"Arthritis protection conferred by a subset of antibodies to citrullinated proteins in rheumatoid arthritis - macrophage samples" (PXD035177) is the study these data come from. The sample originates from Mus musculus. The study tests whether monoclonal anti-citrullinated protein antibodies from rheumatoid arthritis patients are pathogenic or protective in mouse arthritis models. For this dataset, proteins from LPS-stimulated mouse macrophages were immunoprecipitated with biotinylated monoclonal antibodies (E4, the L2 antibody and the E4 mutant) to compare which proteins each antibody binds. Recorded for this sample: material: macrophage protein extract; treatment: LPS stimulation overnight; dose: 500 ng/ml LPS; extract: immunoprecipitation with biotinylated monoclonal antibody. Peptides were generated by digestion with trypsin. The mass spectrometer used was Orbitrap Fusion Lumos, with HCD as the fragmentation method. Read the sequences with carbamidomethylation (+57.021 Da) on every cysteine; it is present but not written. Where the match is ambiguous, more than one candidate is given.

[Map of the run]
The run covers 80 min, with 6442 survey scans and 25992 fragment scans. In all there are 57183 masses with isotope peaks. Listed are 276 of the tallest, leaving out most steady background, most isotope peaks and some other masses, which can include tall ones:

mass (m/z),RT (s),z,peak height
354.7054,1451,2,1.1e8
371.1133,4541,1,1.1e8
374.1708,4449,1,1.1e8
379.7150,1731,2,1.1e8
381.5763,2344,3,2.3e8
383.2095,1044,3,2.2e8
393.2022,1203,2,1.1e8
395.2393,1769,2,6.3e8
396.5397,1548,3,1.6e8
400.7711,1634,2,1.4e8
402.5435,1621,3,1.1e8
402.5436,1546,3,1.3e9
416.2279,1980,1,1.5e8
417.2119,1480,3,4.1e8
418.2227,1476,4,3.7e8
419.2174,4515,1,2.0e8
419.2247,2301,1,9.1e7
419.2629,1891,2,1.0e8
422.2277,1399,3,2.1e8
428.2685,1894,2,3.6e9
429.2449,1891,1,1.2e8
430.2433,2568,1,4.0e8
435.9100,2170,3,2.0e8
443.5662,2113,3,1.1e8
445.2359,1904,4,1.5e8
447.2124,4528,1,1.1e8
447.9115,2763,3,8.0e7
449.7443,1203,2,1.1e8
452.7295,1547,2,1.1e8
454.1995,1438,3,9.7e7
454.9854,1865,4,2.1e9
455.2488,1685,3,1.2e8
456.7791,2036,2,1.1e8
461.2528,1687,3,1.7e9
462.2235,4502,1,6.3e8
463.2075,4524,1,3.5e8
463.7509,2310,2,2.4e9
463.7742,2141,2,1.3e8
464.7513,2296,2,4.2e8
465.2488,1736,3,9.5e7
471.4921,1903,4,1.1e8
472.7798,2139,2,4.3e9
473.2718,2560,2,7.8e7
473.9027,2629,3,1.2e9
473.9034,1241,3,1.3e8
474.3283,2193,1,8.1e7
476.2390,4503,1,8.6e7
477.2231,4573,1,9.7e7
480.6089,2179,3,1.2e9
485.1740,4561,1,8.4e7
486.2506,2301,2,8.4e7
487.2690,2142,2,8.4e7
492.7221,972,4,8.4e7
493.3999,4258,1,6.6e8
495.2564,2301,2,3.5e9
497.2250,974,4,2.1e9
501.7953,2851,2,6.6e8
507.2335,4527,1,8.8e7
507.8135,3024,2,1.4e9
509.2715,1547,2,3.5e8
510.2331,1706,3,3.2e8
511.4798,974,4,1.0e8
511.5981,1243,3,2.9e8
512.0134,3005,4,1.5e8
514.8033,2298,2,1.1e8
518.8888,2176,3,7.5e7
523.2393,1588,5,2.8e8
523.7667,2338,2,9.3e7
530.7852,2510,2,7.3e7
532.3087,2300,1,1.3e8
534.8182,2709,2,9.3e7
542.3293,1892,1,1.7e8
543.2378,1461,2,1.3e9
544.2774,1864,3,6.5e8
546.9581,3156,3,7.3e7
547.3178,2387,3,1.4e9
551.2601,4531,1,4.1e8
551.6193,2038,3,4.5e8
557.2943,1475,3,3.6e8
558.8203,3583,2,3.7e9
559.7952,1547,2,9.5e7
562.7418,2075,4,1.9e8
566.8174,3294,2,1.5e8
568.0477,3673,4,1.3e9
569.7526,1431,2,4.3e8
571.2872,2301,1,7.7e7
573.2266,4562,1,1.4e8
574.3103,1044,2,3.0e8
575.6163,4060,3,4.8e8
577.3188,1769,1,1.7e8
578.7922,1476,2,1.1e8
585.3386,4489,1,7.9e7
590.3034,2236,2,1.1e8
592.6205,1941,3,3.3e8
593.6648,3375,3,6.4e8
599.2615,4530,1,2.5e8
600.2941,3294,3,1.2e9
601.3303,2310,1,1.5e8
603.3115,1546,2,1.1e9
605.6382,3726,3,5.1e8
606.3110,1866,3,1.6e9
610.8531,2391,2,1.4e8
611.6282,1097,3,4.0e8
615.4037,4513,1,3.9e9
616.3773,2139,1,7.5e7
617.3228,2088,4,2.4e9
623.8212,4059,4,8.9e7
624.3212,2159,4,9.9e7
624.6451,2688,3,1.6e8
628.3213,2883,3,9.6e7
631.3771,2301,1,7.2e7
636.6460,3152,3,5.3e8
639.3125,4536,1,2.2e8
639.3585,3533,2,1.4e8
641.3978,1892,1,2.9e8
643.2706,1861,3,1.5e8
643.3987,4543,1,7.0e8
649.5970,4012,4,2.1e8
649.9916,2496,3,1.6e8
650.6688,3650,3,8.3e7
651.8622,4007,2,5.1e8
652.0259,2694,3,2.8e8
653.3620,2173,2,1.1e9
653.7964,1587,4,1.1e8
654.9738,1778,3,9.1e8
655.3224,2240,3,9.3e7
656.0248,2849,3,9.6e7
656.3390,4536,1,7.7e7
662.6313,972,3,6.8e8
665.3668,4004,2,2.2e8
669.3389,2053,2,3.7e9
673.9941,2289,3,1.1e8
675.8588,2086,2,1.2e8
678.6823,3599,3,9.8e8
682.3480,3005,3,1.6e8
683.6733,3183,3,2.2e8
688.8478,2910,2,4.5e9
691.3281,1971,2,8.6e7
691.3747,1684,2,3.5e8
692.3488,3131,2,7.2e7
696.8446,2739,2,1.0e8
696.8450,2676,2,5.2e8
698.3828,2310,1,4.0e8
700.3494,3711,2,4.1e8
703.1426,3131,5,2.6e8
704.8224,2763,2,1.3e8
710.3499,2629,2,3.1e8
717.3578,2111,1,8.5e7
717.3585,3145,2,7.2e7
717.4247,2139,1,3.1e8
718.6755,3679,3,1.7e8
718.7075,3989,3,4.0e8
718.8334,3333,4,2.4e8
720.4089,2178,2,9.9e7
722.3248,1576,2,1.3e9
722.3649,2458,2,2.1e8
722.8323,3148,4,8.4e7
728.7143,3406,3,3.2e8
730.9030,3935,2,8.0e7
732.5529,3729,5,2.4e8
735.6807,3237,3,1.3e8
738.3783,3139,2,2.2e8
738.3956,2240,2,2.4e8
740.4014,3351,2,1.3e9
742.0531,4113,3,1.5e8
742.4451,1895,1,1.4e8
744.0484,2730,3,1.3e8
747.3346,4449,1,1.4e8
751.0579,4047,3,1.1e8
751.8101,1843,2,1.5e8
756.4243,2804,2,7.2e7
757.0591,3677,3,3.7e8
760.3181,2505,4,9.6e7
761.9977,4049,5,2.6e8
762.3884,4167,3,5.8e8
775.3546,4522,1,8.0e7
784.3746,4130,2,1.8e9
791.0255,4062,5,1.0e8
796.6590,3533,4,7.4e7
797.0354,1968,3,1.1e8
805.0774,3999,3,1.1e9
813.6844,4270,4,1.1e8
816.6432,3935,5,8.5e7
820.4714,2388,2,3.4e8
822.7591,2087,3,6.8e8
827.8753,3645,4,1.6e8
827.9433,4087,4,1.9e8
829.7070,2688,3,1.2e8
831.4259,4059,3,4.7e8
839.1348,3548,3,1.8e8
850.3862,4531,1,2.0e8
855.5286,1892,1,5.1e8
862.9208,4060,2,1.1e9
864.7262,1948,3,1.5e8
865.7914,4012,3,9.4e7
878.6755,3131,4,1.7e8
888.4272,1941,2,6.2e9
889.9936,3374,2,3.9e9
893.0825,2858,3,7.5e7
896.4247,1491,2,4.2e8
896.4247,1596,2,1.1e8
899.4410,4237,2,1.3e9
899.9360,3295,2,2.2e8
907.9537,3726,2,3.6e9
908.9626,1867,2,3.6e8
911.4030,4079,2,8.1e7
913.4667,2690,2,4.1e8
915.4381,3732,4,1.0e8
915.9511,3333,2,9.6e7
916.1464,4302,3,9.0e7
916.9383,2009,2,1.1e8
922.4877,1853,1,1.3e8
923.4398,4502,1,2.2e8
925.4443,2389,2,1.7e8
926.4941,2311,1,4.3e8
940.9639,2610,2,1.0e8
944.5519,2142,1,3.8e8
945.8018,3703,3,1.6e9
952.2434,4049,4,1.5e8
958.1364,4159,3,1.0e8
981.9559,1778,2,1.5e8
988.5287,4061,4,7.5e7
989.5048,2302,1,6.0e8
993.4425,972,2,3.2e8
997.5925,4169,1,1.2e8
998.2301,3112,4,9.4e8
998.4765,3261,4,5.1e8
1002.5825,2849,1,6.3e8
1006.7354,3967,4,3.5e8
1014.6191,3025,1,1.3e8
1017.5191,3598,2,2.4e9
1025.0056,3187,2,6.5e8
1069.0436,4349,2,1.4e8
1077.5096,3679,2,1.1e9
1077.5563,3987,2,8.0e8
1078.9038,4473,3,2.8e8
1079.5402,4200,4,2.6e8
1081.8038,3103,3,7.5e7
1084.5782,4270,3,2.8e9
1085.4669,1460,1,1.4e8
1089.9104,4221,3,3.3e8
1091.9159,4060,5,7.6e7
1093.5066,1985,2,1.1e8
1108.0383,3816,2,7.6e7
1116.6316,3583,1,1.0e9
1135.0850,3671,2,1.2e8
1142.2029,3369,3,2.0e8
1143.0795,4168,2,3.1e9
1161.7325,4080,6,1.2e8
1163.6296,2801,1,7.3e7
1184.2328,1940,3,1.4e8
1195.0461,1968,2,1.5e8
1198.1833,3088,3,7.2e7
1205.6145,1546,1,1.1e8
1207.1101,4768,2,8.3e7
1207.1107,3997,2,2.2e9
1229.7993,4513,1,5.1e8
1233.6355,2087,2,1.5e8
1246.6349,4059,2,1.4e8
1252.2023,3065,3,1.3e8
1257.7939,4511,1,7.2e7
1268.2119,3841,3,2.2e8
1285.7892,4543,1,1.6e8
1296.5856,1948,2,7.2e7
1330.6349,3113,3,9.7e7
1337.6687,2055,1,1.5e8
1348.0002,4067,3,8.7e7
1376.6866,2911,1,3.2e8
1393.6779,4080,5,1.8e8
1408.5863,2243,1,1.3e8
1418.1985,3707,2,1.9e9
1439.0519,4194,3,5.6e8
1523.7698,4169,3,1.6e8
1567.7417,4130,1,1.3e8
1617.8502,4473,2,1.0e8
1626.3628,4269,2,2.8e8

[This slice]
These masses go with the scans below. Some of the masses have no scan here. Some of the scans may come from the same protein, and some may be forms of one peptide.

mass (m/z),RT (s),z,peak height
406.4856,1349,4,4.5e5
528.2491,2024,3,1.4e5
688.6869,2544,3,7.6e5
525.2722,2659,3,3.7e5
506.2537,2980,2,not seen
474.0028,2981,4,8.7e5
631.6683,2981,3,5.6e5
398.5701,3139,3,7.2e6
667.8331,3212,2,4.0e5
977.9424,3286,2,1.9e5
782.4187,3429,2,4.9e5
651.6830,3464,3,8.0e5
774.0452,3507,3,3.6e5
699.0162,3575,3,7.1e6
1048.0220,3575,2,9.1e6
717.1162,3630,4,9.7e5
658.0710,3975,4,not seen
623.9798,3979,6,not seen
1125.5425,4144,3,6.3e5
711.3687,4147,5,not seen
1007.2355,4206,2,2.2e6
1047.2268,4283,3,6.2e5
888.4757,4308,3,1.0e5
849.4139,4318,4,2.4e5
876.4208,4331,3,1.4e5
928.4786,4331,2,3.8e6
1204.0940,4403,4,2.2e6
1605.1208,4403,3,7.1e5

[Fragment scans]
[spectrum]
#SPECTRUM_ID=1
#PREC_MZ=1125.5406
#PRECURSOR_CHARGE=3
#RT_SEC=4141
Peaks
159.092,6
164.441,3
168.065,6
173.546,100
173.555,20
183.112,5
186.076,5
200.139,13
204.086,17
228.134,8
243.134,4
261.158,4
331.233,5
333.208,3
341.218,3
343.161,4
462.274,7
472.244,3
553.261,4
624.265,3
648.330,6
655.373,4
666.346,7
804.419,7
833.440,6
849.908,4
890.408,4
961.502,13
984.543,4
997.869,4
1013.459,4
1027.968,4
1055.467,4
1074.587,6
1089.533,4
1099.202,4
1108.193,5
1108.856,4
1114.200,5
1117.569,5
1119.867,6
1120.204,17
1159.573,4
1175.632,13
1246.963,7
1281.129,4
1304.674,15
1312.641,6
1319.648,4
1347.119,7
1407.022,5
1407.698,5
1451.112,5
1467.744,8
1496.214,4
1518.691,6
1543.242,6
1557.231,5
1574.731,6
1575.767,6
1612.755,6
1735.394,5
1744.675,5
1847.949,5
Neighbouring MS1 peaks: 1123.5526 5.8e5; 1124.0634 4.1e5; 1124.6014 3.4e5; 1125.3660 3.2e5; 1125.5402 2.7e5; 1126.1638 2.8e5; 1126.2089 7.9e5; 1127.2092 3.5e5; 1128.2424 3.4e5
Fragment ions: 200.14 a_2, 228.13 b_2, 331.23 y_3, 341.22 b_3, 343.16 int(LDN), 462.27 y_4, 472.24 y_8-H2O^2, 553.26 b_5-NH3, 666.35 b_6-NH3, 833.44 y_7, 890.41 b_15^2, 961.50 y_8, 1074.59 y_9, 1119.87 p-NH3^3, 1120.20 p-NH3^3 iso1, 1175.63 y_10, 1304.67 y_11, 1467.74 y_12
Proposed peptide: QVLDNLTM(ox)EKSDLEM(ox)QYETLQEELMALK
Confidence: 0.90
Other possibilities: none found
Source protein: Keratin, type I cytoskeletal 9 (KRT9, P35527, Homo sapiens) (or a close relative), a common contaminant

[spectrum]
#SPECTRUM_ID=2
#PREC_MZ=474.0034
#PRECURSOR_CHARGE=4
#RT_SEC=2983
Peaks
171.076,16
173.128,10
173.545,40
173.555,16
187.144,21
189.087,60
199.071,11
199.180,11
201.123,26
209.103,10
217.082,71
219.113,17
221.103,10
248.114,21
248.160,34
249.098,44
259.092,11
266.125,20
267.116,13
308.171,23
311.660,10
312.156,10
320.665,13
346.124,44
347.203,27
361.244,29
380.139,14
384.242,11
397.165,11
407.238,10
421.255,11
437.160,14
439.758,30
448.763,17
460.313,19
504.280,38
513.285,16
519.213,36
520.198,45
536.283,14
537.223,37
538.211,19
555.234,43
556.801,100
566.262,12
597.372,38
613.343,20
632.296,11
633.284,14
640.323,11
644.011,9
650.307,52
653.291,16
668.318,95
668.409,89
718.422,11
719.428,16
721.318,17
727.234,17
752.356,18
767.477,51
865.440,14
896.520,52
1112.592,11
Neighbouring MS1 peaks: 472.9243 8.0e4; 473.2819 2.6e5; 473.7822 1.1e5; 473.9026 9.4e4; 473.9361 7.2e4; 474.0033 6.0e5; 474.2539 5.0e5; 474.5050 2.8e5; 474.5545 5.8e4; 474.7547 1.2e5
Fragment ions: 173.13 int(LS-CO), 189.09 int(SE-CO), 199.07 int(SE-H2O), 201.12 int(LS), 209.10 int(AH), 217.08 int(SE), 248.11 b_2-H2O, 248.16 y_2, 249.10 b_2-NH3, 259.09 int(EE), 266.13 b_2, 308.17 int(VAH), 346.12 int(SEE), 361.24 y_3, 380.14 b_3-NH3, 384.24 y_7^2, 397.17 b_3, 407.24 int(VAHV), 421.26 int(AHVL), 437.16 b_4-NH3, 439.76 y_8-H2O^2, 448.76 y_8^2, 460.31 y_4, 504.28 y_9-H2O^2, 513.29 y_9^2, 537.22 b_5-H2O, 538.21 b_5-NH3, 555.23 b_5, 556.80 y_10^2, 597.37 y_5, 613.34 y_11^2, 640.32 a_6, 650.31 b_6-H2O, 668.32 b_6, 668.41 y_6, 767.48 y_7, 865.44 b_16-NH3^2, 896.52 y_8, 1112.59 y_10
Proposed peptide: QHMGTLLSEEVAHVLTK
Confidence: 0.99
Other possibilities: none found
Source protein: Interferon-induced very large GTPase 1 (Gvin1, Q80SU7)

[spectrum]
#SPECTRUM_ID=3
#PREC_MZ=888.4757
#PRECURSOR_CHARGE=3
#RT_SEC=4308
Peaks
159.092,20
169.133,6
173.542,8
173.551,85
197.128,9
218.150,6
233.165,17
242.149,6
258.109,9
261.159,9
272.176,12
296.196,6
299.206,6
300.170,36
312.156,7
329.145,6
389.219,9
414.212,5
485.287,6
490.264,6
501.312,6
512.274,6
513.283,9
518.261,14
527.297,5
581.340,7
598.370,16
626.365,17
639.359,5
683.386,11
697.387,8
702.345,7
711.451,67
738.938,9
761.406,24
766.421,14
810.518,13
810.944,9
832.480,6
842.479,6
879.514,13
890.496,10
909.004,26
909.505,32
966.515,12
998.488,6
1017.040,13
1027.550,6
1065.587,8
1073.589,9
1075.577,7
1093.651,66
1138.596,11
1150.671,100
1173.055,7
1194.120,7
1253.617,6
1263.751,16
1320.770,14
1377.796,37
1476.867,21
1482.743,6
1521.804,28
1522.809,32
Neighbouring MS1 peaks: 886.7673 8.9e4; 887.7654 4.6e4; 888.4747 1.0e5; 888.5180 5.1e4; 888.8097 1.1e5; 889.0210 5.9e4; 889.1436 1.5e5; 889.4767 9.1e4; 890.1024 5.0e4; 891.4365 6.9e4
Fragment ions: 218.15 y_2, 233.17 a_2, 261.16 b_2, 389.22 b_3, 490.26 a_4, 518.26 b_4, 761.41 y_13^2, 810.94 y_14^2, 909.00 y_16^2, 909.51 y_16^2 iso1, 966.52 y_17^2, 1017.04 y_18^2, 1027.55 y_9, 1073.59 y_19^2, 1521.80 y_13, 1522.81 y_13 iso1
Proposed peptide: FLQELTDPVVPFHLYDAFISLAK
Confidence: 0.99
Other possibilities: none found
Source protein: GEM-interacting protein (Gmip, Q6PGG2)

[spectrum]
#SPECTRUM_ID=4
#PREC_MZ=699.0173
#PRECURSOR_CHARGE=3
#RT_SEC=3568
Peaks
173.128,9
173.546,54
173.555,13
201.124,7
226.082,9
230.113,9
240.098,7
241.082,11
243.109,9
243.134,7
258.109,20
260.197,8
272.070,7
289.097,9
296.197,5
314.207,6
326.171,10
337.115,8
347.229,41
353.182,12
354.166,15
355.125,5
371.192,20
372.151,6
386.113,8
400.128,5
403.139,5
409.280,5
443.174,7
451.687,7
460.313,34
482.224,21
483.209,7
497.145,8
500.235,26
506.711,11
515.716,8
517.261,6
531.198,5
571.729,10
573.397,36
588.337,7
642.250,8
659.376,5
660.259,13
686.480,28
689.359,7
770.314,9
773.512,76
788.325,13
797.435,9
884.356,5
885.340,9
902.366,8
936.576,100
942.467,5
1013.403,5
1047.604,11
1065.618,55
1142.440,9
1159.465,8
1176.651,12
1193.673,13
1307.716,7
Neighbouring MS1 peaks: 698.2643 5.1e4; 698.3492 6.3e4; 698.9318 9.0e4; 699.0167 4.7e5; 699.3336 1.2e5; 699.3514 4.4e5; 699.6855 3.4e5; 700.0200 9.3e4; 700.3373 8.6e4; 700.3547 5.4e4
Fragment ions: 173.13 int(SL-CO), 201.12 int(SL), 230.11 a_2, 240.10 b_2-H2O, 241.08 b_2-NH3, 243.11 int(QN), 243.13 int(EI), 258.11 b_2, 260.20 y_2, 289.10 int(CQ), 296.20 int(SLL-H2O), 314.21 int(SLL), 347.23 y_3, 353.18 b_3-H2O, 354.17 b_3-NH3, 371.19 b_3, 372.15 int(NQE), 403.14 int(CQN), 460.31 y_4, 482.22 b_4-H2O, 483.21 b_4-NH3, 500.24 b_4, 531.20 int(CQNQ), 573.40 y_5, 588.34 y_10-H2O^2, 642.25 b_5-H2O, 660.26 b_5, 686.48 y_6, 770.31 b_6-H2O, 773.51 y_7, 788.33 b_6, 884.36 b_7-H2O, 885.34 b_7-NH3, 902.37 b_7, 936.58 y_8, 1013.40 b_8-NH3, 1047.60 y_9-H2O, 1065.62 y_9, 1142.44 b_9-NH3, 1159.47 b_9, 1176.65 y_10-NH3, 1193.67 y_10, 1307.72 y_11
Proposed peptide: QEIECQNQEYSLLLSIK
Confidence: 0.99
Other possibilities: none found
Source protein: Keratin, type I cytoskeletal 9 (KRT9, P35527, Homo sapiens) (or a close relative), a common contaminant

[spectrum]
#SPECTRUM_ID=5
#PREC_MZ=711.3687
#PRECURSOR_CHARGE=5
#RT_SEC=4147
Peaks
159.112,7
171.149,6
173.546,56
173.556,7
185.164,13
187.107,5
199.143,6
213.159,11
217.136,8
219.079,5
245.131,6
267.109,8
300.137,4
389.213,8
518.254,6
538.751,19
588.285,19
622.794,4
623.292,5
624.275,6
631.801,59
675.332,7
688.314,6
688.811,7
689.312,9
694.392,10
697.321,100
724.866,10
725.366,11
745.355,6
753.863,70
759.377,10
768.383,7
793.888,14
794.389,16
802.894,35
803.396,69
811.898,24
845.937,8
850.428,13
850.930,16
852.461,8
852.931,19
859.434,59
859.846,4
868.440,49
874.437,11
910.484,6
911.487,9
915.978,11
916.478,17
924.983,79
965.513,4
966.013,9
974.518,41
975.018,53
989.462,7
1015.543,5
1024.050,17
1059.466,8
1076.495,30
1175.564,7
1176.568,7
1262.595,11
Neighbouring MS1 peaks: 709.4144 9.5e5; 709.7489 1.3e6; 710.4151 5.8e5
Fragment ions: 159.11 int(VS-CO), 171.15 int(VV-CO), 185.16 int(IV-CO), 187.11 int(VS), 199.14 int(VV), 213.16 int(IV), 217.14 int(LM-CO), 219.08 int(MS), 245.13 int(LM), 267.11 b_2, 389.21 y_3, 518.25 y_4, 538.75 y_9^2, 588.29 y_10^2, 622.79 y_11-H2O^2, 623.29 y_11-NH3^2, 624.28 b_5, 631.80 y_11^2, 675.33 b_11^2, 688.31 y_12-H2O^2, 688.81 y_12-NH3^2, 689.31 y_12-NH3^2 iso1, 697.32 y_12^2, 724.87 b_12^2, 725.37 b_12^2 iso1, 745.36 y_13-NH3^2, 753.86 y_13^2, 759.38 b_13-H2O^2, 768.38 b_13^2, 794.39 y_14-H2O^2, 802.89 b_14-H2O^2, 803.40 y_14^2, 811.90 b_14^2, 852.93 y_15^2, 859.43 b_15-H2O^2, 868.44 b_15^2, 874.44 y_7, 910.48 y_24^3, 915.98 b_16-H2O^2, 916.48 b_16-H2O^2 iso1, 924.98 b_16^2, 965.51 b_17-H2O^2, 966.01 y_17^2, 974.52 b_17^2, 975.02 b_17^2 iso1, 989.46 y_8, 1015.54 b_18-NH3^2, 1024.05 b_18^2, 1059.47 y_9-NH3, 1076.50 y_9, 1175.56 y_10, 1176.57 y_10 iso1, 1262.60 y_11
Proposed peptide: EHTQQLSFLQHVSSIIVVLMSVSDNNKENQK
Confidence: 0.99
Other possibilities: none found
Source protein: Interferon-induced very large GTPase 1 (Gvin1, Q80SU7)

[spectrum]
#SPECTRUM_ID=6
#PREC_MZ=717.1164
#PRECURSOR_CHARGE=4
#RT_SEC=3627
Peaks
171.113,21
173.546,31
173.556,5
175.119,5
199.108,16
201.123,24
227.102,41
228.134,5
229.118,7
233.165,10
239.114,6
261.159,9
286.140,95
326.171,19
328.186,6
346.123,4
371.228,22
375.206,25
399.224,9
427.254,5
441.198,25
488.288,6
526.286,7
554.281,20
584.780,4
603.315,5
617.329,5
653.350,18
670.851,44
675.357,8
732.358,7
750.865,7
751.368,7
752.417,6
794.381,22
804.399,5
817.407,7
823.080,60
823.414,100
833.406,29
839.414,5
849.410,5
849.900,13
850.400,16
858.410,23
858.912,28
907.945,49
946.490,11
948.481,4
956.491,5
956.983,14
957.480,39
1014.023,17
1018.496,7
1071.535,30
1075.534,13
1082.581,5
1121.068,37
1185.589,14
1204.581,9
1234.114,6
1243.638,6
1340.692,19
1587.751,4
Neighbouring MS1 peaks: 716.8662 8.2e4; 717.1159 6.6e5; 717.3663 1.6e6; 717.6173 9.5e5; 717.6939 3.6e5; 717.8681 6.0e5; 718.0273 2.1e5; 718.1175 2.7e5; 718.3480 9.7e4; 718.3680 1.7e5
Fragment ions: 171.11 b_2, 175.12 y_1, 199.11 int(PE-CO), 201.12 int(LD-CO), 227.10 int(PE), 228.13 int(VQ), 229.12 int(LD), 286.14 b_3, 326.17 int(DIP), 328.19 int(VDL), 371.23 a_4, 399.22 b_4, 427.25 int(VDLV), 441.20 int(PEVD), 554.28 int(PEVDL), 653.35 int(PEVDLV), 670.85 y_11^2, 675.36 y_5, 750.87 y_12^2, 751.37 y_12^2 iso1, 794.38 y_13^2, 804.40 y_6, 823.08 y_21^3, 823.41 y_21^3 iso1, 839.41 b_8, 849.41 y_14-H2O^2, 849.90 y_14-NH3^2, 850.40 y_14-NH3^2 iso1, 858.41 y_14^2, 858.91 y_14^2 iso1, 907.95 y_15^2, 948.48 y_16-H2O^2, 957.48 y_16^2, 1014.02 y_17^2, 1018.50 y_8, 1071.54 y_18^2, 1121.07 y_19^2, 1185.59 y_20^2, 1234.11 y_21^2, 1243.64 y_10, 1340.69 y_11, 1587.75 y_13
Proposed peptide: GLDIPEVDLVVQSCPPKDVESYIHR
Confidence: 0.99
Other possibilities: none found
Source protein: Nucleolar RNA helicase 2 (Ddx21, Q9JIK5)

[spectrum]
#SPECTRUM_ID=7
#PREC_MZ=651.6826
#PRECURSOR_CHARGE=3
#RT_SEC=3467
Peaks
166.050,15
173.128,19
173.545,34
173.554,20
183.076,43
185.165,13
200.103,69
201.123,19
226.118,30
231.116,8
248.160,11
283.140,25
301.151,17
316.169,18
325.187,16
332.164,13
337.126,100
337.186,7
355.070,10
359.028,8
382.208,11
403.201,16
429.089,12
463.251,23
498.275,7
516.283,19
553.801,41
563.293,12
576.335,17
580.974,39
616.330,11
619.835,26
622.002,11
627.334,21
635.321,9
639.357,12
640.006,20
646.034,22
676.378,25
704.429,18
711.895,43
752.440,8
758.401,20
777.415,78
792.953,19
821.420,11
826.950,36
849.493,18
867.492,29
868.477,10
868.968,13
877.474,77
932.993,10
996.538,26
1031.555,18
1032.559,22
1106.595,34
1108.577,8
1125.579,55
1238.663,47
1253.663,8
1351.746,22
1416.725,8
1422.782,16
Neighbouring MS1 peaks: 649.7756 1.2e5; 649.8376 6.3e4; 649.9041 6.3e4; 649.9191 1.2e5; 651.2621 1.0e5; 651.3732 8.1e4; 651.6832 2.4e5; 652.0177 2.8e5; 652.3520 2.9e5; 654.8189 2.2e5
Fragment ions: 173.13 int(TV-CO), 183.08 b_2-NH3, 200.10 b_2, 201.12 int(TV), 231.12 int(VM), 248.16 y_2, 283.14 b_3-H2O, 301.15 b_3, 316.17 int(MAL), 332.16 int(TVM), 382.21 b_4-H2O, 403.20 int(TVMA), 463.25 y_4, 563.29 y_9^2, 576.34 y_5, 619.84 y_10^2, 676.38 y_11^2, 704.43 y_6, 711.90 y_12^2, 777.42 y_13^2, 826.95 y_14^2, 867.49 y_7, 868.97 y_15-NH3^2, 877.47 y_15^2, 932.99 y_16-NH3^2, 996.54 y_8, 1125.58 y_9, 1238.66 y_10, 1351.75 y_11, 1422.78 y_12
Proposed peptide: AQTVMALLEEYKLSQTK
Confidence: 0.99
Other possibilities: none found
Source protein: Interferon-induced very large GTPase 1 (Gvin1, Q80SU7)
Further peaks fit a co-eluting peptide: LVPQVYFPEQIHDVIR, charge 3, m/z 651.69; its peaks: 639.36 y_5, 752.44 y_6, 1106.60 y_9, 1253.66 y_10, 1416.73 y_11

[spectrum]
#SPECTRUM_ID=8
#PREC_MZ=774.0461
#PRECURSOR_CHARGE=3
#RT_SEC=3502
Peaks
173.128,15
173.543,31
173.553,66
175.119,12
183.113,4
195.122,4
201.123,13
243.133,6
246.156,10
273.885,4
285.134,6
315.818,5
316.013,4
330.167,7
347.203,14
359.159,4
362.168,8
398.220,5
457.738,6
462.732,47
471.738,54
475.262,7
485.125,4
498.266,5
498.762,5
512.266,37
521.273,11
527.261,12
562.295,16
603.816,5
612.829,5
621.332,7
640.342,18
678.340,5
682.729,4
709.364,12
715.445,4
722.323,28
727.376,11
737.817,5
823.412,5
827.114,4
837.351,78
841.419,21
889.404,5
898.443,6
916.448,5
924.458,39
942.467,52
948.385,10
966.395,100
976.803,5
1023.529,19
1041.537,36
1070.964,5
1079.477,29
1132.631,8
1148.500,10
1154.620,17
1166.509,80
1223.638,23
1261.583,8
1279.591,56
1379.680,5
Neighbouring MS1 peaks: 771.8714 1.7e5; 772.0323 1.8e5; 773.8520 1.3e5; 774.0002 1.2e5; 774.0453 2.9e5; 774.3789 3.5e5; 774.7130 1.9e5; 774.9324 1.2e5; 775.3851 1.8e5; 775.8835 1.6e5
Fragment ions: 173.13 int(LS-CO), 175.12 y_1, 183.11 int(LS-H2O), 201.12 int(LS), 243.13 int(LE), 246.16 y_2, 285.13 b_2, 330.17 int(ELS), 347.20 y_3, 398.22 b_3, 462.73 b_8-H2O^2, 471.74 b_8^2, 475.26 y_4, 512.27 b_9-H2O^2, 521.27 b_9^2, 527.26 b_4, 562.30 y_5, 621.33 b_11^2, 640.34 b_5, 709.36 b_6-H2O, 722.32 y_6, 727.38 b_6, 823.41 b_7-H2O, 837.35 y_7, 841.42 b_7, 924.46 b_8-H2O, 942.47 b_8, 948.39 y_8-H2O, 966.40 y_8, 1023.53 b_9-H2O, 1041.54 b_9, 1079.48 y_9, 1148.50 y_10-H2O, 1154.62 b_10, 1166.51 y_10, 1223.64 b_11-H2O, 1261.58 y_11-H2O, 1279.59 y_11
Proposed peptide: HFLELSNTVLSLEDCSQTAR
Confidence: 0.99
Other possibilities: none found
Source protein: Interferon-induced very large GTPase 1 (Gvin1, Q80SU7)

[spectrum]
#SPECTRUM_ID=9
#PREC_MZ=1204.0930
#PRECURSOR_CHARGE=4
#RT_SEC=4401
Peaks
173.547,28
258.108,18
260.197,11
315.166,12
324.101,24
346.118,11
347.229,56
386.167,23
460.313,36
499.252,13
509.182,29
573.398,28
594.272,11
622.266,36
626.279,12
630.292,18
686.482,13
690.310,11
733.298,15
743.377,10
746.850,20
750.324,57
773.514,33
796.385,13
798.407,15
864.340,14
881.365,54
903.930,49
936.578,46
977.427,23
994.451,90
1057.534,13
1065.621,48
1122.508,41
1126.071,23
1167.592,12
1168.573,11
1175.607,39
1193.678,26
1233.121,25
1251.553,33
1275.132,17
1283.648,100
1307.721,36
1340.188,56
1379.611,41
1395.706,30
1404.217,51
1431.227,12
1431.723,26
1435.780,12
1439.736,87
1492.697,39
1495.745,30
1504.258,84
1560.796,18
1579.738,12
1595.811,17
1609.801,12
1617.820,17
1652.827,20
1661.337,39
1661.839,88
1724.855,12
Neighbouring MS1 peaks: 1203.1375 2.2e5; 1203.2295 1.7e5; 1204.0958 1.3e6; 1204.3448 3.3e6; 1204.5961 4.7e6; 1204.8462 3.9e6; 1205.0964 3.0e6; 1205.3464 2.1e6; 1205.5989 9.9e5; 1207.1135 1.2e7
Compared with scan 4, the neutral mass is about 2718.31 Da heavier. Shared peaks include scan 4's y_4, y_5, y_6, y_7, y_8, y_9, y_10 and y_11.
Fragment ions: 258.11 int(QE), 260.20 y_2, 315.17 int(ISN), 324.10 b_2, 346.12 int(CGQ), 347.23 y_3, 386.17 int(QEQ), 460.31 y_4, 499.25 int(IQEQ), 509.18 b_4, 573.40 y_5, 594.27 a_5, 622.27 b_5, 686.48 y_6, 733.30 b_6-NH3, 750.32 b_6, 773.51 y_7, 798.41 y_13^2, 864.34 b_7-NH3, 881.37 b_7, 936.58 y_8, 977.43 b_8-NH3, 994.45 b_8, 1065.62 y_9, 1122.51 b_9, 1126.07 y_18^2, 1175.61 y_19^2, 1193.68 y_10, 1233.12 y_20^2, 1251.55 b_10, 1275.13 y_21-NH3^2, 1283.65 y_21^2, 1307.72 y_11, 1340.19 y_22^2, 1379.61 b_11, 1395.71 y_23-NH3^2, 1404.22 y_23^2, 1431.23 y_24-NH3^2, 1431.72 y_24-NH3^2 iso1, 1435.78 y_12, 1439.74 y_24^2, 1492.70 b_12, 1495.75 y_25-NH3^2, 1504.26 y_25^2, 1560.80 y_26^2, 1579.74 b_13, 1595.81 y_13, 1617.82 y_27^2, 1652.83 y_28-NH3^2, 1661.34 y_28^2, 1661.84 y_28^2 iso1, 1724.86 y_14
Proposed peptide: YCGQLQMIQEQISNLEAQITDVRQEIECQNQEYSLLLSIK
Confidence: 0.99
Other possibilities: none found
Source protein: Keratin, type I cytoskeletal 9 (KRT9, P35527, Homo sapiens) (or a close relative), a common contaminant

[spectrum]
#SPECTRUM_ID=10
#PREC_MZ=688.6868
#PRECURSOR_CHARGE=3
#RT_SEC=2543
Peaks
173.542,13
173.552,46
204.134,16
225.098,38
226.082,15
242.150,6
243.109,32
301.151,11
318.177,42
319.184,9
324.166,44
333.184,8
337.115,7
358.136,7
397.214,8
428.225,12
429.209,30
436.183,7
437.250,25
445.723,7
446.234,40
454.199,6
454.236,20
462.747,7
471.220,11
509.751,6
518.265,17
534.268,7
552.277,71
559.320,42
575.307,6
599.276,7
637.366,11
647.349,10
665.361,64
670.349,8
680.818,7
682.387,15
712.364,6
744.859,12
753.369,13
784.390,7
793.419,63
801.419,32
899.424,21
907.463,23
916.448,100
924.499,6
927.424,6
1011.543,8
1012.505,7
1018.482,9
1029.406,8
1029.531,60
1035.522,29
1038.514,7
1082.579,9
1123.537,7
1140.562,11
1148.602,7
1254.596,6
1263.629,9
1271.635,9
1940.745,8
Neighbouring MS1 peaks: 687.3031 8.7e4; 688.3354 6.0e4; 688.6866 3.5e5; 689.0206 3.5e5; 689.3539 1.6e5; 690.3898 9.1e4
Fragment ions: 204.13 y_2, 225.10 b_2, 242.15 int(LQ), 243.11 int(QN), 301.15 y_3-NH3, 318.18 y_3, 324.17 b_3, 333.18 b_6^2, 358.14 int(DNQ), 397.21 b_7^2, 428.23 y_4-H2O, 429.21 y_4-NH3, 437.25 b_4, 445.72 b_8-NH3^2, 446.23 y_4, 454.24 b_8^2, 471.22 int(DLQN), 509.75 b_9-NH3^2, 518.27 b_9^2, 534.27 b_5-H2O, 552.28 b_5, 559.32 y_5, 637.37 a_6, 647.35 b_6-H2O, 665.36 b_6, 670.35 y_6-NH3, 744.86 b_13-NH3^2, 753.37 b_13^2, 784.39 y_7-NH3, 793.42 b_7, 801.42 y_7, 899.42 y_8-NH3, 907.46 b_8, 916.45 y_8, 1012.51 y_9-NH3, 1029.53 y_9, 1035.52 b_9, 1140.56 y_10-NH3, 1148.60 b_10, 1254.60 y_11-NH3, 1263.63 b_11, 1271.64 y_11
Proposed peptide: SHVLDLQNQLDNQIQNGK
Confidence: 0.99
Other possibilities: none found
Source protein: Interferon-induced very large GTPase 1 (Gvin1, Q80SU7)

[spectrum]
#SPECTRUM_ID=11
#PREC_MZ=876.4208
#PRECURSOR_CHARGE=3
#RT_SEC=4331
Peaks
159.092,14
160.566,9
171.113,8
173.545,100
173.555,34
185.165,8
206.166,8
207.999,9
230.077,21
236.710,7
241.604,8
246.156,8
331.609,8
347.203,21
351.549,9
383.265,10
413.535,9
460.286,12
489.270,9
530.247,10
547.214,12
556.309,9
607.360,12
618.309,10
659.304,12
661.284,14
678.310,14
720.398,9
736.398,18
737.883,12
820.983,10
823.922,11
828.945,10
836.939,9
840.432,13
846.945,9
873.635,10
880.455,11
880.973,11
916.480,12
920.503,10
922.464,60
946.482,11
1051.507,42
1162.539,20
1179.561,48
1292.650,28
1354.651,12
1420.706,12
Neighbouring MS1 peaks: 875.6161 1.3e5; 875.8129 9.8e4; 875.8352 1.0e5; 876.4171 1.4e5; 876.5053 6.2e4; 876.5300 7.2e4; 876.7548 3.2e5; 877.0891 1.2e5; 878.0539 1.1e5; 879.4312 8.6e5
Fragment ions: 230.08 b_2, 246.16 y_2, 347.20 y_3, 460.29 y_4, 547.21 b_5-H2O, 607.36 y_5, 661.28 b_6-NH3, 678.31 b_6, 736.40 y_6, 922.46 y_8, 1051.51 y_9, 1162.54 y_10-NH3, 1179.56 y_10, 1292.65 y_11, 1420.71 y_12
Proposed peptide: DNYTALTELDAQIQEGEEFLTAR
Confidence: 0.99
Other possibilities: none found
Source protein: Interferon-induced very large GTPase 1 (Gvin1, Q80SU7)

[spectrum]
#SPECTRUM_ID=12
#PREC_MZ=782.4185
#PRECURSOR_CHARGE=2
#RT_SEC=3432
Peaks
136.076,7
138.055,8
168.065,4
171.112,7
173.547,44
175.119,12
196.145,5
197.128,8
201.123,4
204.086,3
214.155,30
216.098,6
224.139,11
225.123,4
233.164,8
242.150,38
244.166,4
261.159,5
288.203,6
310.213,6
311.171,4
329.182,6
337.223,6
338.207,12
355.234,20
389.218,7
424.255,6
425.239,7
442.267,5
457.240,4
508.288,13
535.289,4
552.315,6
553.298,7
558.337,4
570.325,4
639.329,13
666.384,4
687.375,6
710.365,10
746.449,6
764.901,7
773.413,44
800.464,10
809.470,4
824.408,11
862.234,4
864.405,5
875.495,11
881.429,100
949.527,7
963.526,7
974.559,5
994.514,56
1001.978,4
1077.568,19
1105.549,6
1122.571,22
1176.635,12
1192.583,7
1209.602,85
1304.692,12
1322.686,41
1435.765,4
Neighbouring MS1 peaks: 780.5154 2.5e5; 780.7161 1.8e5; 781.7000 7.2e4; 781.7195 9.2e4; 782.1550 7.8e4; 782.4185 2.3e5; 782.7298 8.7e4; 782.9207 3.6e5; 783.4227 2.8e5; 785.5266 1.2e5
Fragment ions: 136.08 imm(Y), 171.11 int(IG), 175.12 y_1, 201.12 int(IS), 214.16 a_2, 216.10 int(SQ), 224.14 b_2-H2O, 225.12 b_2-NH3, 242.15 b_2, 288.20 y_2, 311.17 int(ISQ-H2O), 329.18 int(ISQ), 337.22 b_3-H2O, 338.21 b_3-NH3, 355.23 b_3, 424.26 b_4-H2O, 425.24 b_4-NH3, 442.27 b_4, 508.29 y_4, 552.32 b_5-H2O, 553.30 b_5-NH3, 570.33 b_5, 639.33 y_5, 666.38 b_6-NH3, 710.37 y_6, 773.41 p-H2O^2, 824.41 y_7, 864.41 y_8-NH3, 881.43 y_8, 994.51 y_9, 1105.55 y_10-NH3, 1122.57 y_10, 1192.58 y_11-NH3, 1209.60 y_11, 1322.69 y_12, 1435.77 y_13
Proposed peptide: QLISQIGNAMGYIR
Confidence: 0.99
Other possibilities: none found
Source protein: WASH complex subunit 4 (Washc4, Q3UMB9)

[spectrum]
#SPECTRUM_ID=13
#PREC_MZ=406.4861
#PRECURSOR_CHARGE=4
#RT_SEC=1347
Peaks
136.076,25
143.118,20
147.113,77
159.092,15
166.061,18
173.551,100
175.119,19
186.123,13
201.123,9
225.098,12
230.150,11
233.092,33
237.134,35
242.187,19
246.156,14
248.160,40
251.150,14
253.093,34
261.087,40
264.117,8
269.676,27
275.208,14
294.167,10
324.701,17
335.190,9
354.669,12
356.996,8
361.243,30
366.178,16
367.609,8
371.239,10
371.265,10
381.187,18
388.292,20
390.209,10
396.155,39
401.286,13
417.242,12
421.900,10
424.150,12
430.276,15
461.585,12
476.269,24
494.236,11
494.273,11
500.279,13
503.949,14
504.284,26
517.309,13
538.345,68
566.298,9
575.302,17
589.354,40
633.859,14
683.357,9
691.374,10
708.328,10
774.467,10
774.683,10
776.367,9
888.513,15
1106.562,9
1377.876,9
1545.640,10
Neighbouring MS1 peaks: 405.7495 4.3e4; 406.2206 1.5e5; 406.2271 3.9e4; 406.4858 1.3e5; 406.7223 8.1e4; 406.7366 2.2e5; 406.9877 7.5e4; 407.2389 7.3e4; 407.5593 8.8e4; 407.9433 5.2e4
Fragment ions: 147.11 y_1, 230.15 y_2-H2O, 242.19 b_2, 248.16 y_2, 361.24 y_3, 366.18 int(DHL), 381.19 int(KDH), 476.27 y_4, 494.24 int(DHLQ), 494.27 b_4, 500.28 y_9-NH3^2, 503.95 y_13^3, 589.35 y_5, 633.86 y_11^2, 691.37 y_12^2, 774.47 y_7, 888.51 y_8
Proposed peptide: IKDHLQNGKLDLTK
Confidence: 0.99
Other possibilities: none found
Source protein: Nucleolar RNA helicase 2 (Ddx21, Q9JIK5)

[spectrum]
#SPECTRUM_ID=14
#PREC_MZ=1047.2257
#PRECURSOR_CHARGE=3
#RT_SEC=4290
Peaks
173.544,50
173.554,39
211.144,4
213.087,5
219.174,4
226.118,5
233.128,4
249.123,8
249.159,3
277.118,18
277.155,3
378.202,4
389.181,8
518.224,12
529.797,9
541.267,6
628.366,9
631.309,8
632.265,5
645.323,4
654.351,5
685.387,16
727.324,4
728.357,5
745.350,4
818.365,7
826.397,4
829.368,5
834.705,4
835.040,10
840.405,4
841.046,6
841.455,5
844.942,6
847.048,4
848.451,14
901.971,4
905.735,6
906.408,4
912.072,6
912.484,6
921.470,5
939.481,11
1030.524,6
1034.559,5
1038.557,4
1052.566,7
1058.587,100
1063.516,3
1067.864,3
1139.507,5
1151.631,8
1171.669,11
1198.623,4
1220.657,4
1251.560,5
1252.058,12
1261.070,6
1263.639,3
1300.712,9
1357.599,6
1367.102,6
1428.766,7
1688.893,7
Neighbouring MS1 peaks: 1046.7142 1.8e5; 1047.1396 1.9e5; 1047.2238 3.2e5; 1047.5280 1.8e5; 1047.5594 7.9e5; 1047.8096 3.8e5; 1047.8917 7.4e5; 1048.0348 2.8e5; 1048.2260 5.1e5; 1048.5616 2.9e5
Fragment ions: 211.14 int(LP), 249.16 a_2, 277.16 b_2, 378.20 b_3, 389.18 int(PYQ), 518.22 int(PYQE), 529.80 y_10^2, 541.27 b_4, 628.37 y_6, 631.31 int(PYQEL), 654.35 b_5, 685.39 y_7, 728.36 int(PYQELP), 840.41 b_7, 844.94 y_15^2, 848.45 y_8, 901.97 y_16^2, 921.47 b_8-H2O, 939.48 b_8, 1034.56 b_9-H2O, 1052.57 b_9, 1058.59 y_10, 1151.63 b_10, 1171.67 y_11, 1220.66 b_11-H2O, 1300.71 y_12, 1428.77 y_13, 1688.89 y_15
Proposed peptide: IYTYIGEVLVSVNPYQELPLYGPEAIAK
Confidence: 0.99
Other possibilities: none found
Source protein: Unconventional myosin-Ig (Myo1g, Q5SUA5)

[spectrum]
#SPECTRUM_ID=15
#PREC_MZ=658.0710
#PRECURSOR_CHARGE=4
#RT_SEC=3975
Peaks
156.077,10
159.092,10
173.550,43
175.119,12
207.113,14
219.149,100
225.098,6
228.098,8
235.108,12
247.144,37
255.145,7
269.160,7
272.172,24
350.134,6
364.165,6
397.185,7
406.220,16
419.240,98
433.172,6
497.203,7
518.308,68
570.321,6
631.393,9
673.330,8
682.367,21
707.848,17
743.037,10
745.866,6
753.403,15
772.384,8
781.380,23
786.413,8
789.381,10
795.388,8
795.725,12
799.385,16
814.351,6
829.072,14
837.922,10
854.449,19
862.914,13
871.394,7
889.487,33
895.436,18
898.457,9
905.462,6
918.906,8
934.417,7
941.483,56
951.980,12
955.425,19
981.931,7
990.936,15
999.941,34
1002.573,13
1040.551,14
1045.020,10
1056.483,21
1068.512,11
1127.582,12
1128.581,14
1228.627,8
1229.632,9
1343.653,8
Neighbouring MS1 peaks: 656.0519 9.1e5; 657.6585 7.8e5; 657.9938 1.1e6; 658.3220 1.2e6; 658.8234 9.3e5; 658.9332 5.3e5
Fragment ions: 159.09 imm(W), 175.12 y_1, 219.15 int(VF-CO), 225.10 int(SH), 228.10 b_3-H2O, 247.14 int(VF), 255.15 y_2-NH3, 272.17 y_2, 364.17 b_7^2, 397.19 int(TASH), 419.24 y_3, 518.31 y_4, 570.32 y_10^2, 631.39 y_5, 707.85 y_12^2, 772.38 y_13-H2O^2, 781.38 y_13^2, 795.39 y_20^3, 795.73 y_20^3 iso1, 814.35 b_14^2, 829.07 y_21^3, 837.92 y_14^2, 889.49 y_8, 895.44 y_15^2, 951.98 y_16^2, 955.43 b_9, 990.94 b_18-H2O^2, 999.94 b_18^2, 1002.57 y_9, 1045.02 y_17^2, 1056.48 b_19^2, 1068.51 b_10
Proposed peptide: GSTASHWLDLFCDHLGSNLVFPR
Confidence: 0.99
Other possibilities: none found
Source protein: Interferon-induced very large GTPase 1 (Gvin1, Q80SU7)

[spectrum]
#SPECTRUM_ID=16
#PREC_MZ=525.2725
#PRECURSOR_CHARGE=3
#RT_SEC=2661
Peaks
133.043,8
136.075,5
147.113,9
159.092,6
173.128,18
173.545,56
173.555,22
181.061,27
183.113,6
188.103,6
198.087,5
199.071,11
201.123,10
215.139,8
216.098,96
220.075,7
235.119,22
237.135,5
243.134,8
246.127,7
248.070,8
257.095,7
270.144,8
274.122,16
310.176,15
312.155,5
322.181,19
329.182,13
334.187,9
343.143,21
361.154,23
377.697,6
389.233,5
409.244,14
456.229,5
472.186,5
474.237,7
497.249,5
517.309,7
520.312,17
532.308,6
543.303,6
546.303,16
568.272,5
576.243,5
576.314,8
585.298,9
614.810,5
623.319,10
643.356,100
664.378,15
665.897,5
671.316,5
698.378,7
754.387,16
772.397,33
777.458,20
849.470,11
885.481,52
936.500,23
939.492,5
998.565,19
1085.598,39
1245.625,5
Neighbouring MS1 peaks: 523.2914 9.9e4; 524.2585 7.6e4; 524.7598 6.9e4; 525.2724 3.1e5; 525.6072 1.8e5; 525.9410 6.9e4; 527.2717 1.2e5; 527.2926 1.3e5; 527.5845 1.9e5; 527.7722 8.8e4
Fragment ions: 133.04 imm(C(cam)), 136.08 imm(Y), 147.11 y_1, 173.13 int(SL-CO), 183.11 int(SL-H2O), 188.10 a_2, 198.09 b_2-H2O, 199.07 b_2-NH3, 201.12 int(SL), 215.14 int(LE-CO), 216.10 b_2, 220.08 int(CS-CO), 235.12 int(PH), 237.14 int(HV), 243.13 int(LE), 246.13 int(LC-CO), 248.07 int(CS), 274.12 int(LC), 310.18 y_2, 312.16 b_3-NH3, 322.18 y_5^2, 329.18 b_3, 334.19 int(PHV), 343.14 int(LCS-H2O), 361.15 int(LCS), 377.70 y_6-H2O^2, 409.24 y_3, 472.19 b_4-NH3, 474.24 int(LCSL), 497.25 int(PHVY), 543.30 y_9^2, 546.30 y_4, 576.24 b_5, 614.81 y_10-NH3^2, 623.32 y_10^2, 643.36 y_5, 671.32 b_6-H2O, 754.39 y_6-H2O, 772.40 y_6, 885.48 y_7, 998.57 y_8, 1085.60 y_9, 1245.63 y_10
Proposed peptide: SQLCSLLEPHVYK
Confidence: 0.99
Other possibilities: none found
Source protein: a variant or close relative of Interferon-induced very large GTPase 1 (Gvin1, Q80SU7)

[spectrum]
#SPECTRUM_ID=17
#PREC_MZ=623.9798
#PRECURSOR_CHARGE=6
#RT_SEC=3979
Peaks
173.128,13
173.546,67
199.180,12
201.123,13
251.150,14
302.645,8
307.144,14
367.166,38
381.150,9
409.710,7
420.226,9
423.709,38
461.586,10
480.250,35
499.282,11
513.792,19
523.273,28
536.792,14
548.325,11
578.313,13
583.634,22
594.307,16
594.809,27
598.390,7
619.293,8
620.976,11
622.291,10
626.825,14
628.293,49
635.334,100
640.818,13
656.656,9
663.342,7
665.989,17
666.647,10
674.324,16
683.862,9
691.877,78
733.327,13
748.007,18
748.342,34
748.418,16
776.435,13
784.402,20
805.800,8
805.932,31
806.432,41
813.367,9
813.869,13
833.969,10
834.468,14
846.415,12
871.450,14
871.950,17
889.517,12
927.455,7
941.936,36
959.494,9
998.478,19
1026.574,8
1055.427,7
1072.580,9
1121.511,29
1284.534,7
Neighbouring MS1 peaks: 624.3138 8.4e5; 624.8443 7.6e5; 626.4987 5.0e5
Fragment ions: 251.15 b_2, 302.65 b_5^2, 307.14 y_2, 367.17 b_6^2, 381.15 int(NEH), 420.23 y_3, 423.71 b_7^2, 461.59 y_11^3, 480.25 b_8^2, 499.28 y_12^3, 513.79 y_8^2, 536.79 b_9^2, 548.33 y_4, 578.31 y_9^2, 594.31 b_10^2, 594.81 b_10^2 iso1, 626.83 y_10-NH3^2, 628.29 b_15^3, 635.33 y_10^2, 665.99 b_16^3, 674.32 b_11^2, 691.88 y_11^2, 733.33 b_6, 748.01 b_18^3, 748.34 b_18^3 iso1, 748.42 y_12^2, 776.44 y_6, 805.93 y_13^2, 806.43 y_13^2 iso1, 813.37 b_13^2, 813.87 b_13^2 iso1, 846.42 b_7, 871.45 y_14^2, 871.95 y_14^2 iso1, 889.52 y_7, 941.94 b_15^2, 959.49 b_8, 998.48 b_16^2, 1026.57 y_8, 1072.58 b_9, 1121.51 b_18^2
Proposed peptide: HLESHELLLDCYDKEIMDILNEHLLDKLCK via the M+2 peak
Confidence: 0.99
Other possibilities: none found
Source protein: WASH complex subunit 4 (Washc4, Q3UMB9)

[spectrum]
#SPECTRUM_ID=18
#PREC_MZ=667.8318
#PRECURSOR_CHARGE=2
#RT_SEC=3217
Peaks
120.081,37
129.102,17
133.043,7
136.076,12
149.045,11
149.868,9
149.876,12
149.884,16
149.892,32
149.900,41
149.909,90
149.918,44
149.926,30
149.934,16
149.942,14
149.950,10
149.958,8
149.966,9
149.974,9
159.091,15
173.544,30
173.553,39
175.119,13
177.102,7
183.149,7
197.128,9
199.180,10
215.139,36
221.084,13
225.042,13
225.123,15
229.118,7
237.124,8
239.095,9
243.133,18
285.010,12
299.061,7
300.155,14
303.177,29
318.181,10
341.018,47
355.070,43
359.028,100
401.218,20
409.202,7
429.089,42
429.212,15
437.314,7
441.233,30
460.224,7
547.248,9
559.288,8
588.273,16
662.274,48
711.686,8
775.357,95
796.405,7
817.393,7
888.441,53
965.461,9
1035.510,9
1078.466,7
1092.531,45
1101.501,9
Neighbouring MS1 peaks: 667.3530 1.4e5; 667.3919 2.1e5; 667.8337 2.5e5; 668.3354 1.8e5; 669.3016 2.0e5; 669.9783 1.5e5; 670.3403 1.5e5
Fragment ions: 120.08 imm(F), 175.12 y_1, 215.14 a_2, 225.12 b_2-H2O, 243.13 b_2, 300.16 b_3, 303.18 y_2, 318.18 int(LGF), 429.21 b_4-H2O, 547.25 y_4, 662.27 y_5, 775.36 y_6, 888.44 y_7, 1035.51 y_8, 1092.53 y_9
Proposed peptide: ELGFIIDEDQR
Confidence: 0.99
Other possibilities: none found
Source protein: Interferon-induced very large GTPase 1 (Gvin1, Q80SU7)

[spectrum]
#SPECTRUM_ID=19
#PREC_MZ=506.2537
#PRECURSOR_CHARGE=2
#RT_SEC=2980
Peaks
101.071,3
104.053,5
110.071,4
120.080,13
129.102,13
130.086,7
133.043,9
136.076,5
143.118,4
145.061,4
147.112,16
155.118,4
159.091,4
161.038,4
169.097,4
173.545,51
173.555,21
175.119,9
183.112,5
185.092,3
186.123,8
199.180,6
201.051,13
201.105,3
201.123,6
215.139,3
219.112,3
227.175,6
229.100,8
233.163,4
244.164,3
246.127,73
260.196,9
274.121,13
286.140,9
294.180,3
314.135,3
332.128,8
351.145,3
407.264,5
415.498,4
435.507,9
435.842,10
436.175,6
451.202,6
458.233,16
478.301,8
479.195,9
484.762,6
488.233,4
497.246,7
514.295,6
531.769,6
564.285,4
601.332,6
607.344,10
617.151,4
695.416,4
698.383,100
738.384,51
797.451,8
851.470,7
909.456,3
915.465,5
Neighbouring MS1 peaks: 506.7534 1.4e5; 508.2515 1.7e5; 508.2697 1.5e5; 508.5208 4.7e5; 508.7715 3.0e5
Fragment ions: 104.05 imm(M), 120.08 imm(F), 129.10 y_1-H2O, 130.09 y_1-NH3, 133.04 a_1, 147.11 y_1, 246.13 a_2, 260.20 y_2, 274.12 b_2, 332.13 int(MEA), 407.26 y_3, 478.30 y_4, 479.20 int(MEAF), 497.25 p-H2O^2, 607.34 y_5, 738.38 y_6, 851.47 y_7
Proposed peptide: CIMEAFIK
Confidence: 0.99
Other possibilities: none found
Source protein: VPS35 endosomal protein-sorting factor-like (Vps35l, Q8BWQ6)

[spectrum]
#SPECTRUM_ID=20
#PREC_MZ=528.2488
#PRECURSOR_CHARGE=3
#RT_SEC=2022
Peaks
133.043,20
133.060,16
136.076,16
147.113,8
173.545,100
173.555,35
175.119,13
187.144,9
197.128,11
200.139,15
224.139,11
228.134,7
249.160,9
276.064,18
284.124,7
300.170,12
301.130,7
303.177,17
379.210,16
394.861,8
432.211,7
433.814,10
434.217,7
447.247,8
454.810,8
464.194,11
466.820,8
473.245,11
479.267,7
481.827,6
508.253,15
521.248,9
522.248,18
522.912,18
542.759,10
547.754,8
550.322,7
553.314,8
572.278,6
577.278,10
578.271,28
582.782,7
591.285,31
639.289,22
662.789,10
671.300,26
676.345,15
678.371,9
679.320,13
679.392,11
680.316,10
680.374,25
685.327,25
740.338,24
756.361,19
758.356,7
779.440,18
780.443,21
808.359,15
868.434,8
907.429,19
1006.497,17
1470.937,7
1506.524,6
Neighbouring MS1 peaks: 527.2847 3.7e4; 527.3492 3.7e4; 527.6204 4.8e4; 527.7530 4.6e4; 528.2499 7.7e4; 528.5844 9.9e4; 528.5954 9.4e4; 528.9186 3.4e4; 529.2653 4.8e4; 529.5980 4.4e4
Fragment ions: 133.04 imm(C(cam)), 175.12 y_1, 224.14 b_2-H2O, 379.21 y_3, 508.25 y_4, 522.25 p-H2O^3, 542.76 y_9^2, 591.29 y_10^2, 639.29 y_5, 662.79 y_11-NH3^2, 671.30 y_11^2, 740.34 y_6, 868.43 y_7
Proposed peptide: QLCPTDKTMEFGR
Confidence: 0.99
Other possibilities: none found
Source protein: Unconventional myosin-Ig (Myo1g, Q5SUA5)

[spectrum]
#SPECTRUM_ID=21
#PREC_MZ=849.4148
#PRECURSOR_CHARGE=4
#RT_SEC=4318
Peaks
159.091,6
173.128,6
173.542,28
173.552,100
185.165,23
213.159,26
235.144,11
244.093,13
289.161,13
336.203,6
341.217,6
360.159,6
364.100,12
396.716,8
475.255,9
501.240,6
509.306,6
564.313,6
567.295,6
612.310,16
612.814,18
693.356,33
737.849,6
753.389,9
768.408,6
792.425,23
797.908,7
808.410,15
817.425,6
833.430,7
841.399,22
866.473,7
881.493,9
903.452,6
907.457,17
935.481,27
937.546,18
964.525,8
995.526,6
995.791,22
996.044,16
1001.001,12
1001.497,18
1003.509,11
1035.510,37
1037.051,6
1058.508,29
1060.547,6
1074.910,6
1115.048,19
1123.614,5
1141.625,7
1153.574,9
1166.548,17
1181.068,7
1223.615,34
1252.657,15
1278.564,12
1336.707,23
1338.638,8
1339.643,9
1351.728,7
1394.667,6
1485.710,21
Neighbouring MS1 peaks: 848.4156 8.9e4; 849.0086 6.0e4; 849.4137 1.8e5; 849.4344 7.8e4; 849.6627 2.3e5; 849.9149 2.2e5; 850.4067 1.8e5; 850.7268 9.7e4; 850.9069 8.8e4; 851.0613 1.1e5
Fragment ions: 336.20 b_3, 360.16 int(MLD), 396.72 b_7^2, 509.31 y_4, 564.31 b_5, 693.36 b_6, 768.41 y_6, 792.43 b_7, 797.91 y_13^2, 833.43 y_14^2, 881.49 y_7, 907.46 b_8, 935.48 y_16^2, 1001.00 y_17^2, 1001.50 y_17^2 iso1, 1035.51 b_9, 1058.51 y_18^2, 1115.05 y_19^2, 1123.61 y_9, 1166.55 b_10, 1252.66 y_10, 1351.73 y_11, 1394.67 b_12
Proposed peptide: HVVLDEVDQMLDMGFADQVEEILCVAYKK
Confidence: 0.99
Other possibilities: none found
Source protein: Nucleolar RNA helicase 2 (Ddx21, Q9JIK5)

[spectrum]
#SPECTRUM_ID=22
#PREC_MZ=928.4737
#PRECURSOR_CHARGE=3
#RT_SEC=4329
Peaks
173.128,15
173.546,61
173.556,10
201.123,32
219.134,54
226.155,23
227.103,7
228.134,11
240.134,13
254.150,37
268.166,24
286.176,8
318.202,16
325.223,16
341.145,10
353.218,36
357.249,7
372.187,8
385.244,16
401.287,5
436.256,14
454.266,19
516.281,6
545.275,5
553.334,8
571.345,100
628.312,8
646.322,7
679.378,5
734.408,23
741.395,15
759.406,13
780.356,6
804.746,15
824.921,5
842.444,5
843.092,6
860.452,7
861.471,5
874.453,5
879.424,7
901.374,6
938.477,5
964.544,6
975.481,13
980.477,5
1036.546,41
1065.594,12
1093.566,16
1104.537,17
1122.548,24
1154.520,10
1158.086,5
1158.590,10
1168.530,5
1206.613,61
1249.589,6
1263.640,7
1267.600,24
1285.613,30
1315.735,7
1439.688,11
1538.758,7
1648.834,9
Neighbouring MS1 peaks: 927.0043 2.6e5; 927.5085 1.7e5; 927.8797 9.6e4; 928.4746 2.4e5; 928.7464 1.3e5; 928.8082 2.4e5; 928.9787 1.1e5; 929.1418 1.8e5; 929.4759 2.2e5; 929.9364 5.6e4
Fragment ions: 240.13 b_3-H2O, 268.17 int(TAI-H2O), 286.18 int(TAI), 341.15 int(NPE), 372.19 b_4, 401.29 y_3, 679.38 y_5, 824.92 y_14^2, 874.45 y_15^2, 938.48 y_16^2, 964.54 y_8, 1036.55 y_18^2, 1065.59 y_9, 1093.57 y_19^2, 1158.09 y_20^2, 1158.59 y_20^2 iso1, 1206.61 y_21^2, 1263.64 y_22^2, 1315.74 y_11, 1648.83 y_14
Proposed peptide: GSLNPENPVQVSMDHLTTAIYDLLR
Confidence: 0.99
Other possibilities: none found
Source protein: Phosphatidylinositol 4-phosphate 3-kinase C2 domain-containing subunit alpha (Pik3c2a, Q61194)

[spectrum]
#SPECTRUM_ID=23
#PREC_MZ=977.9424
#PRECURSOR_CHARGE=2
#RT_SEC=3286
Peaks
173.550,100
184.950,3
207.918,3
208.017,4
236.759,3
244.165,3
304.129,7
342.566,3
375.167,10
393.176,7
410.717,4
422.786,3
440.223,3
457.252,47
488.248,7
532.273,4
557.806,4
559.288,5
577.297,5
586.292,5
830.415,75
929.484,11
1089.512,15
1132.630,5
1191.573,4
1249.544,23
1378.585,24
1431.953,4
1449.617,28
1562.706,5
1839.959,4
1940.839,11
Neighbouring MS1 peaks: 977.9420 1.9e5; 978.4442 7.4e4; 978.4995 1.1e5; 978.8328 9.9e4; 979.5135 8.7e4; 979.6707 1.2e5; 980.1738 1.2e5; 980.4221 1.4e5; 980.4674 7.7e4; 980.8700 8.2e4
Fragment ions: 304.13 b_3-H2O, 375.17 b_4-H2O, 393.18 b_4, 440.22 y_4-NH3, 457.25 y_4, 488.25 b_5-H2O, 559.29 b_6-H2O, 577.30 b_6, 586.29 y_5, 830.42 y_7, 929.48 y_8, 1089.51 y_9, 1249.54 y_10, 1378.59 y_11, 1449.62 y_12, 1562.71 y_13
Proposed peptide: SFSALAECCVPFEPGQR
Confidence: 0.99
Other possibilities: none found
Source protein: GEM-interacting protein (Gmip, Q6PGG2)

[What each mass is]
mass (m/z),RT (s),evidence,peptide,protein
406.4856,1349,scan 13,IKDHLQNGKLDLTK,Ddx21
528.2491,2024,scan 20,QLCPTDKTMEFGR,Myo1g
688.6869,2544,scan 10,SHVLDLQNQLDNQIQNGK,Gvin1
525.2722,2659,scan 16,SQLCSLLEPHVYK,a variant or close relative of Gvin1
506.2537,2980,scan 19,CIMEAFIK,Vps35l
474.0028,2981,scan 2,QHMGTLLSEEVAHVLTK,Gvin1
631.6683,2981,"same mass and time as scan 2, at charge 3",QHMGTLLSEEVAHVLTK,Gvin1
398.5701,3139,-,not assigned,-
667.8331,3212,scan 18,ELGFIIDEDQR,Gvin1
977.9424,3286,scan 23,SFSALAECCVPFEPGQR,Gmip
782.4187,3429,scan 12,QLISQIGNAMGYIR,Washc4
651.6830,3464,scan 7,AQTVMALLEEYKLSQTK,Gvin1
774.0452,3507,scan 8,HFLELSNTVLSLEDCSQTAR,Gvin1
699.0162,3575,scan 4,QEIECQNQEYSLLLSIK,"KRT9 of Homo sapiens (or a close relative), a contaminant"
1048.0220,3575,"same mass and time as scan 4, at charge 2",QEIECQNQEYSLLLSIK,"KRT9 of Homo sapiens (or a close relative), a contaminant"
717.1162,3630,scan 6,GLDIPEVDLVVQSCPPKDVESYIHR,Ddx21
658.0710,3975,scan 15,GSTASHWLDLFCDHLGSNLVFPR,Gvin1
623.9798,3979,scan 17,HLESHELLLDCYDKEIMDILNEHLLDKLCK via the M+2 peak,Washc4
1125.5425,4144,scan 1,QVLDNLTM(ox)EKSDLEM(ox)QYETLQEELMALK,"KRT9 of Homo sapiens (or a close relative), a contaminant"
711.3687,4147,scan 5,EHTQQLSFLQHVSSIIVVLMSVSDNNKENQK,Gvin1
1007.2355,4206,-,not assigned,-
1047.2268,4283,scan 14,IYTYIGEVLVSVNPYQELPLYGPEAIAK,Myo1g
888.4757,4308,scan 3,FLQELTDPVVPFHLYDAFISLAK,Gmip
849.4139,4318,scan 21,HVVLDEVDQMLDMGFADQVEEILCVAYKK,Ddx21
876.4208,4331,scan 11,DNYTALTELDAQIQEGEEFLTAR,Gvin1
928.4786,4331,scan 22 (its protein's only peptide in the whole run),GSLNPENPVQVSMDHLTTAIYDLLR,Pik3c2a (rests on one peptide)
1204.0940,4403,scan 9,YCGQLQMIQEQISNLEAQITDVRQEIECQNQEYSLLLSIK,"KRT9 of Homo sapiens (or a close relative), a contaminant"
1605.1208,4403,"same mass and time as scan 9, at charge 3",YCGQLQMIQEQISNLEAQITDVRQEIECQNQEYSLLLSIK,"KRT9 of Homo sapiens (or a close relative), a contaminant"

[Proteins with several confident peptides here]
- Scans 1, 4 and 9: 3 peptides of Keratin, type I cytoskeletal 9 (KRT9, P35527, Homo sapiens), a common contaminant. These scans cover residues 262-289 and 405-444 of its 623 residues.
- Scans 2, 5, 7, 8, 10, 11, 15, 16 and 18: 9 peptides of Interferon-induced very large GTPase 1 (Gvin1, Q80SU7) or of its close relatives.
- Scans 3 and 23: 2 peptides of GEM-interacting protein (Gmip, Q6PGG2). These scans cover residues 332-348 and 625-647 of its 971 residues.
- Scans 6, 13 and 21: 3 peptides of Nucleolar RNA helicase 2 (Ddx21, Q9JIK5). These scans cover residues 391-404, 407-435 and 572-596 of its 851 residues.
- Scans 12 and 17: 2 peptides of WASH complex subunit 4 (Washc4, Q3UMB9). These scans cover residues 649-678 and 914-927 of its 1173 residues.
- Scans 14 and 20: 2 peptides of Unconventional myosin-Ig (Myo1g, Q5SUA5). These scans cover residues 44-71 and 507-519 of its 1024 residues.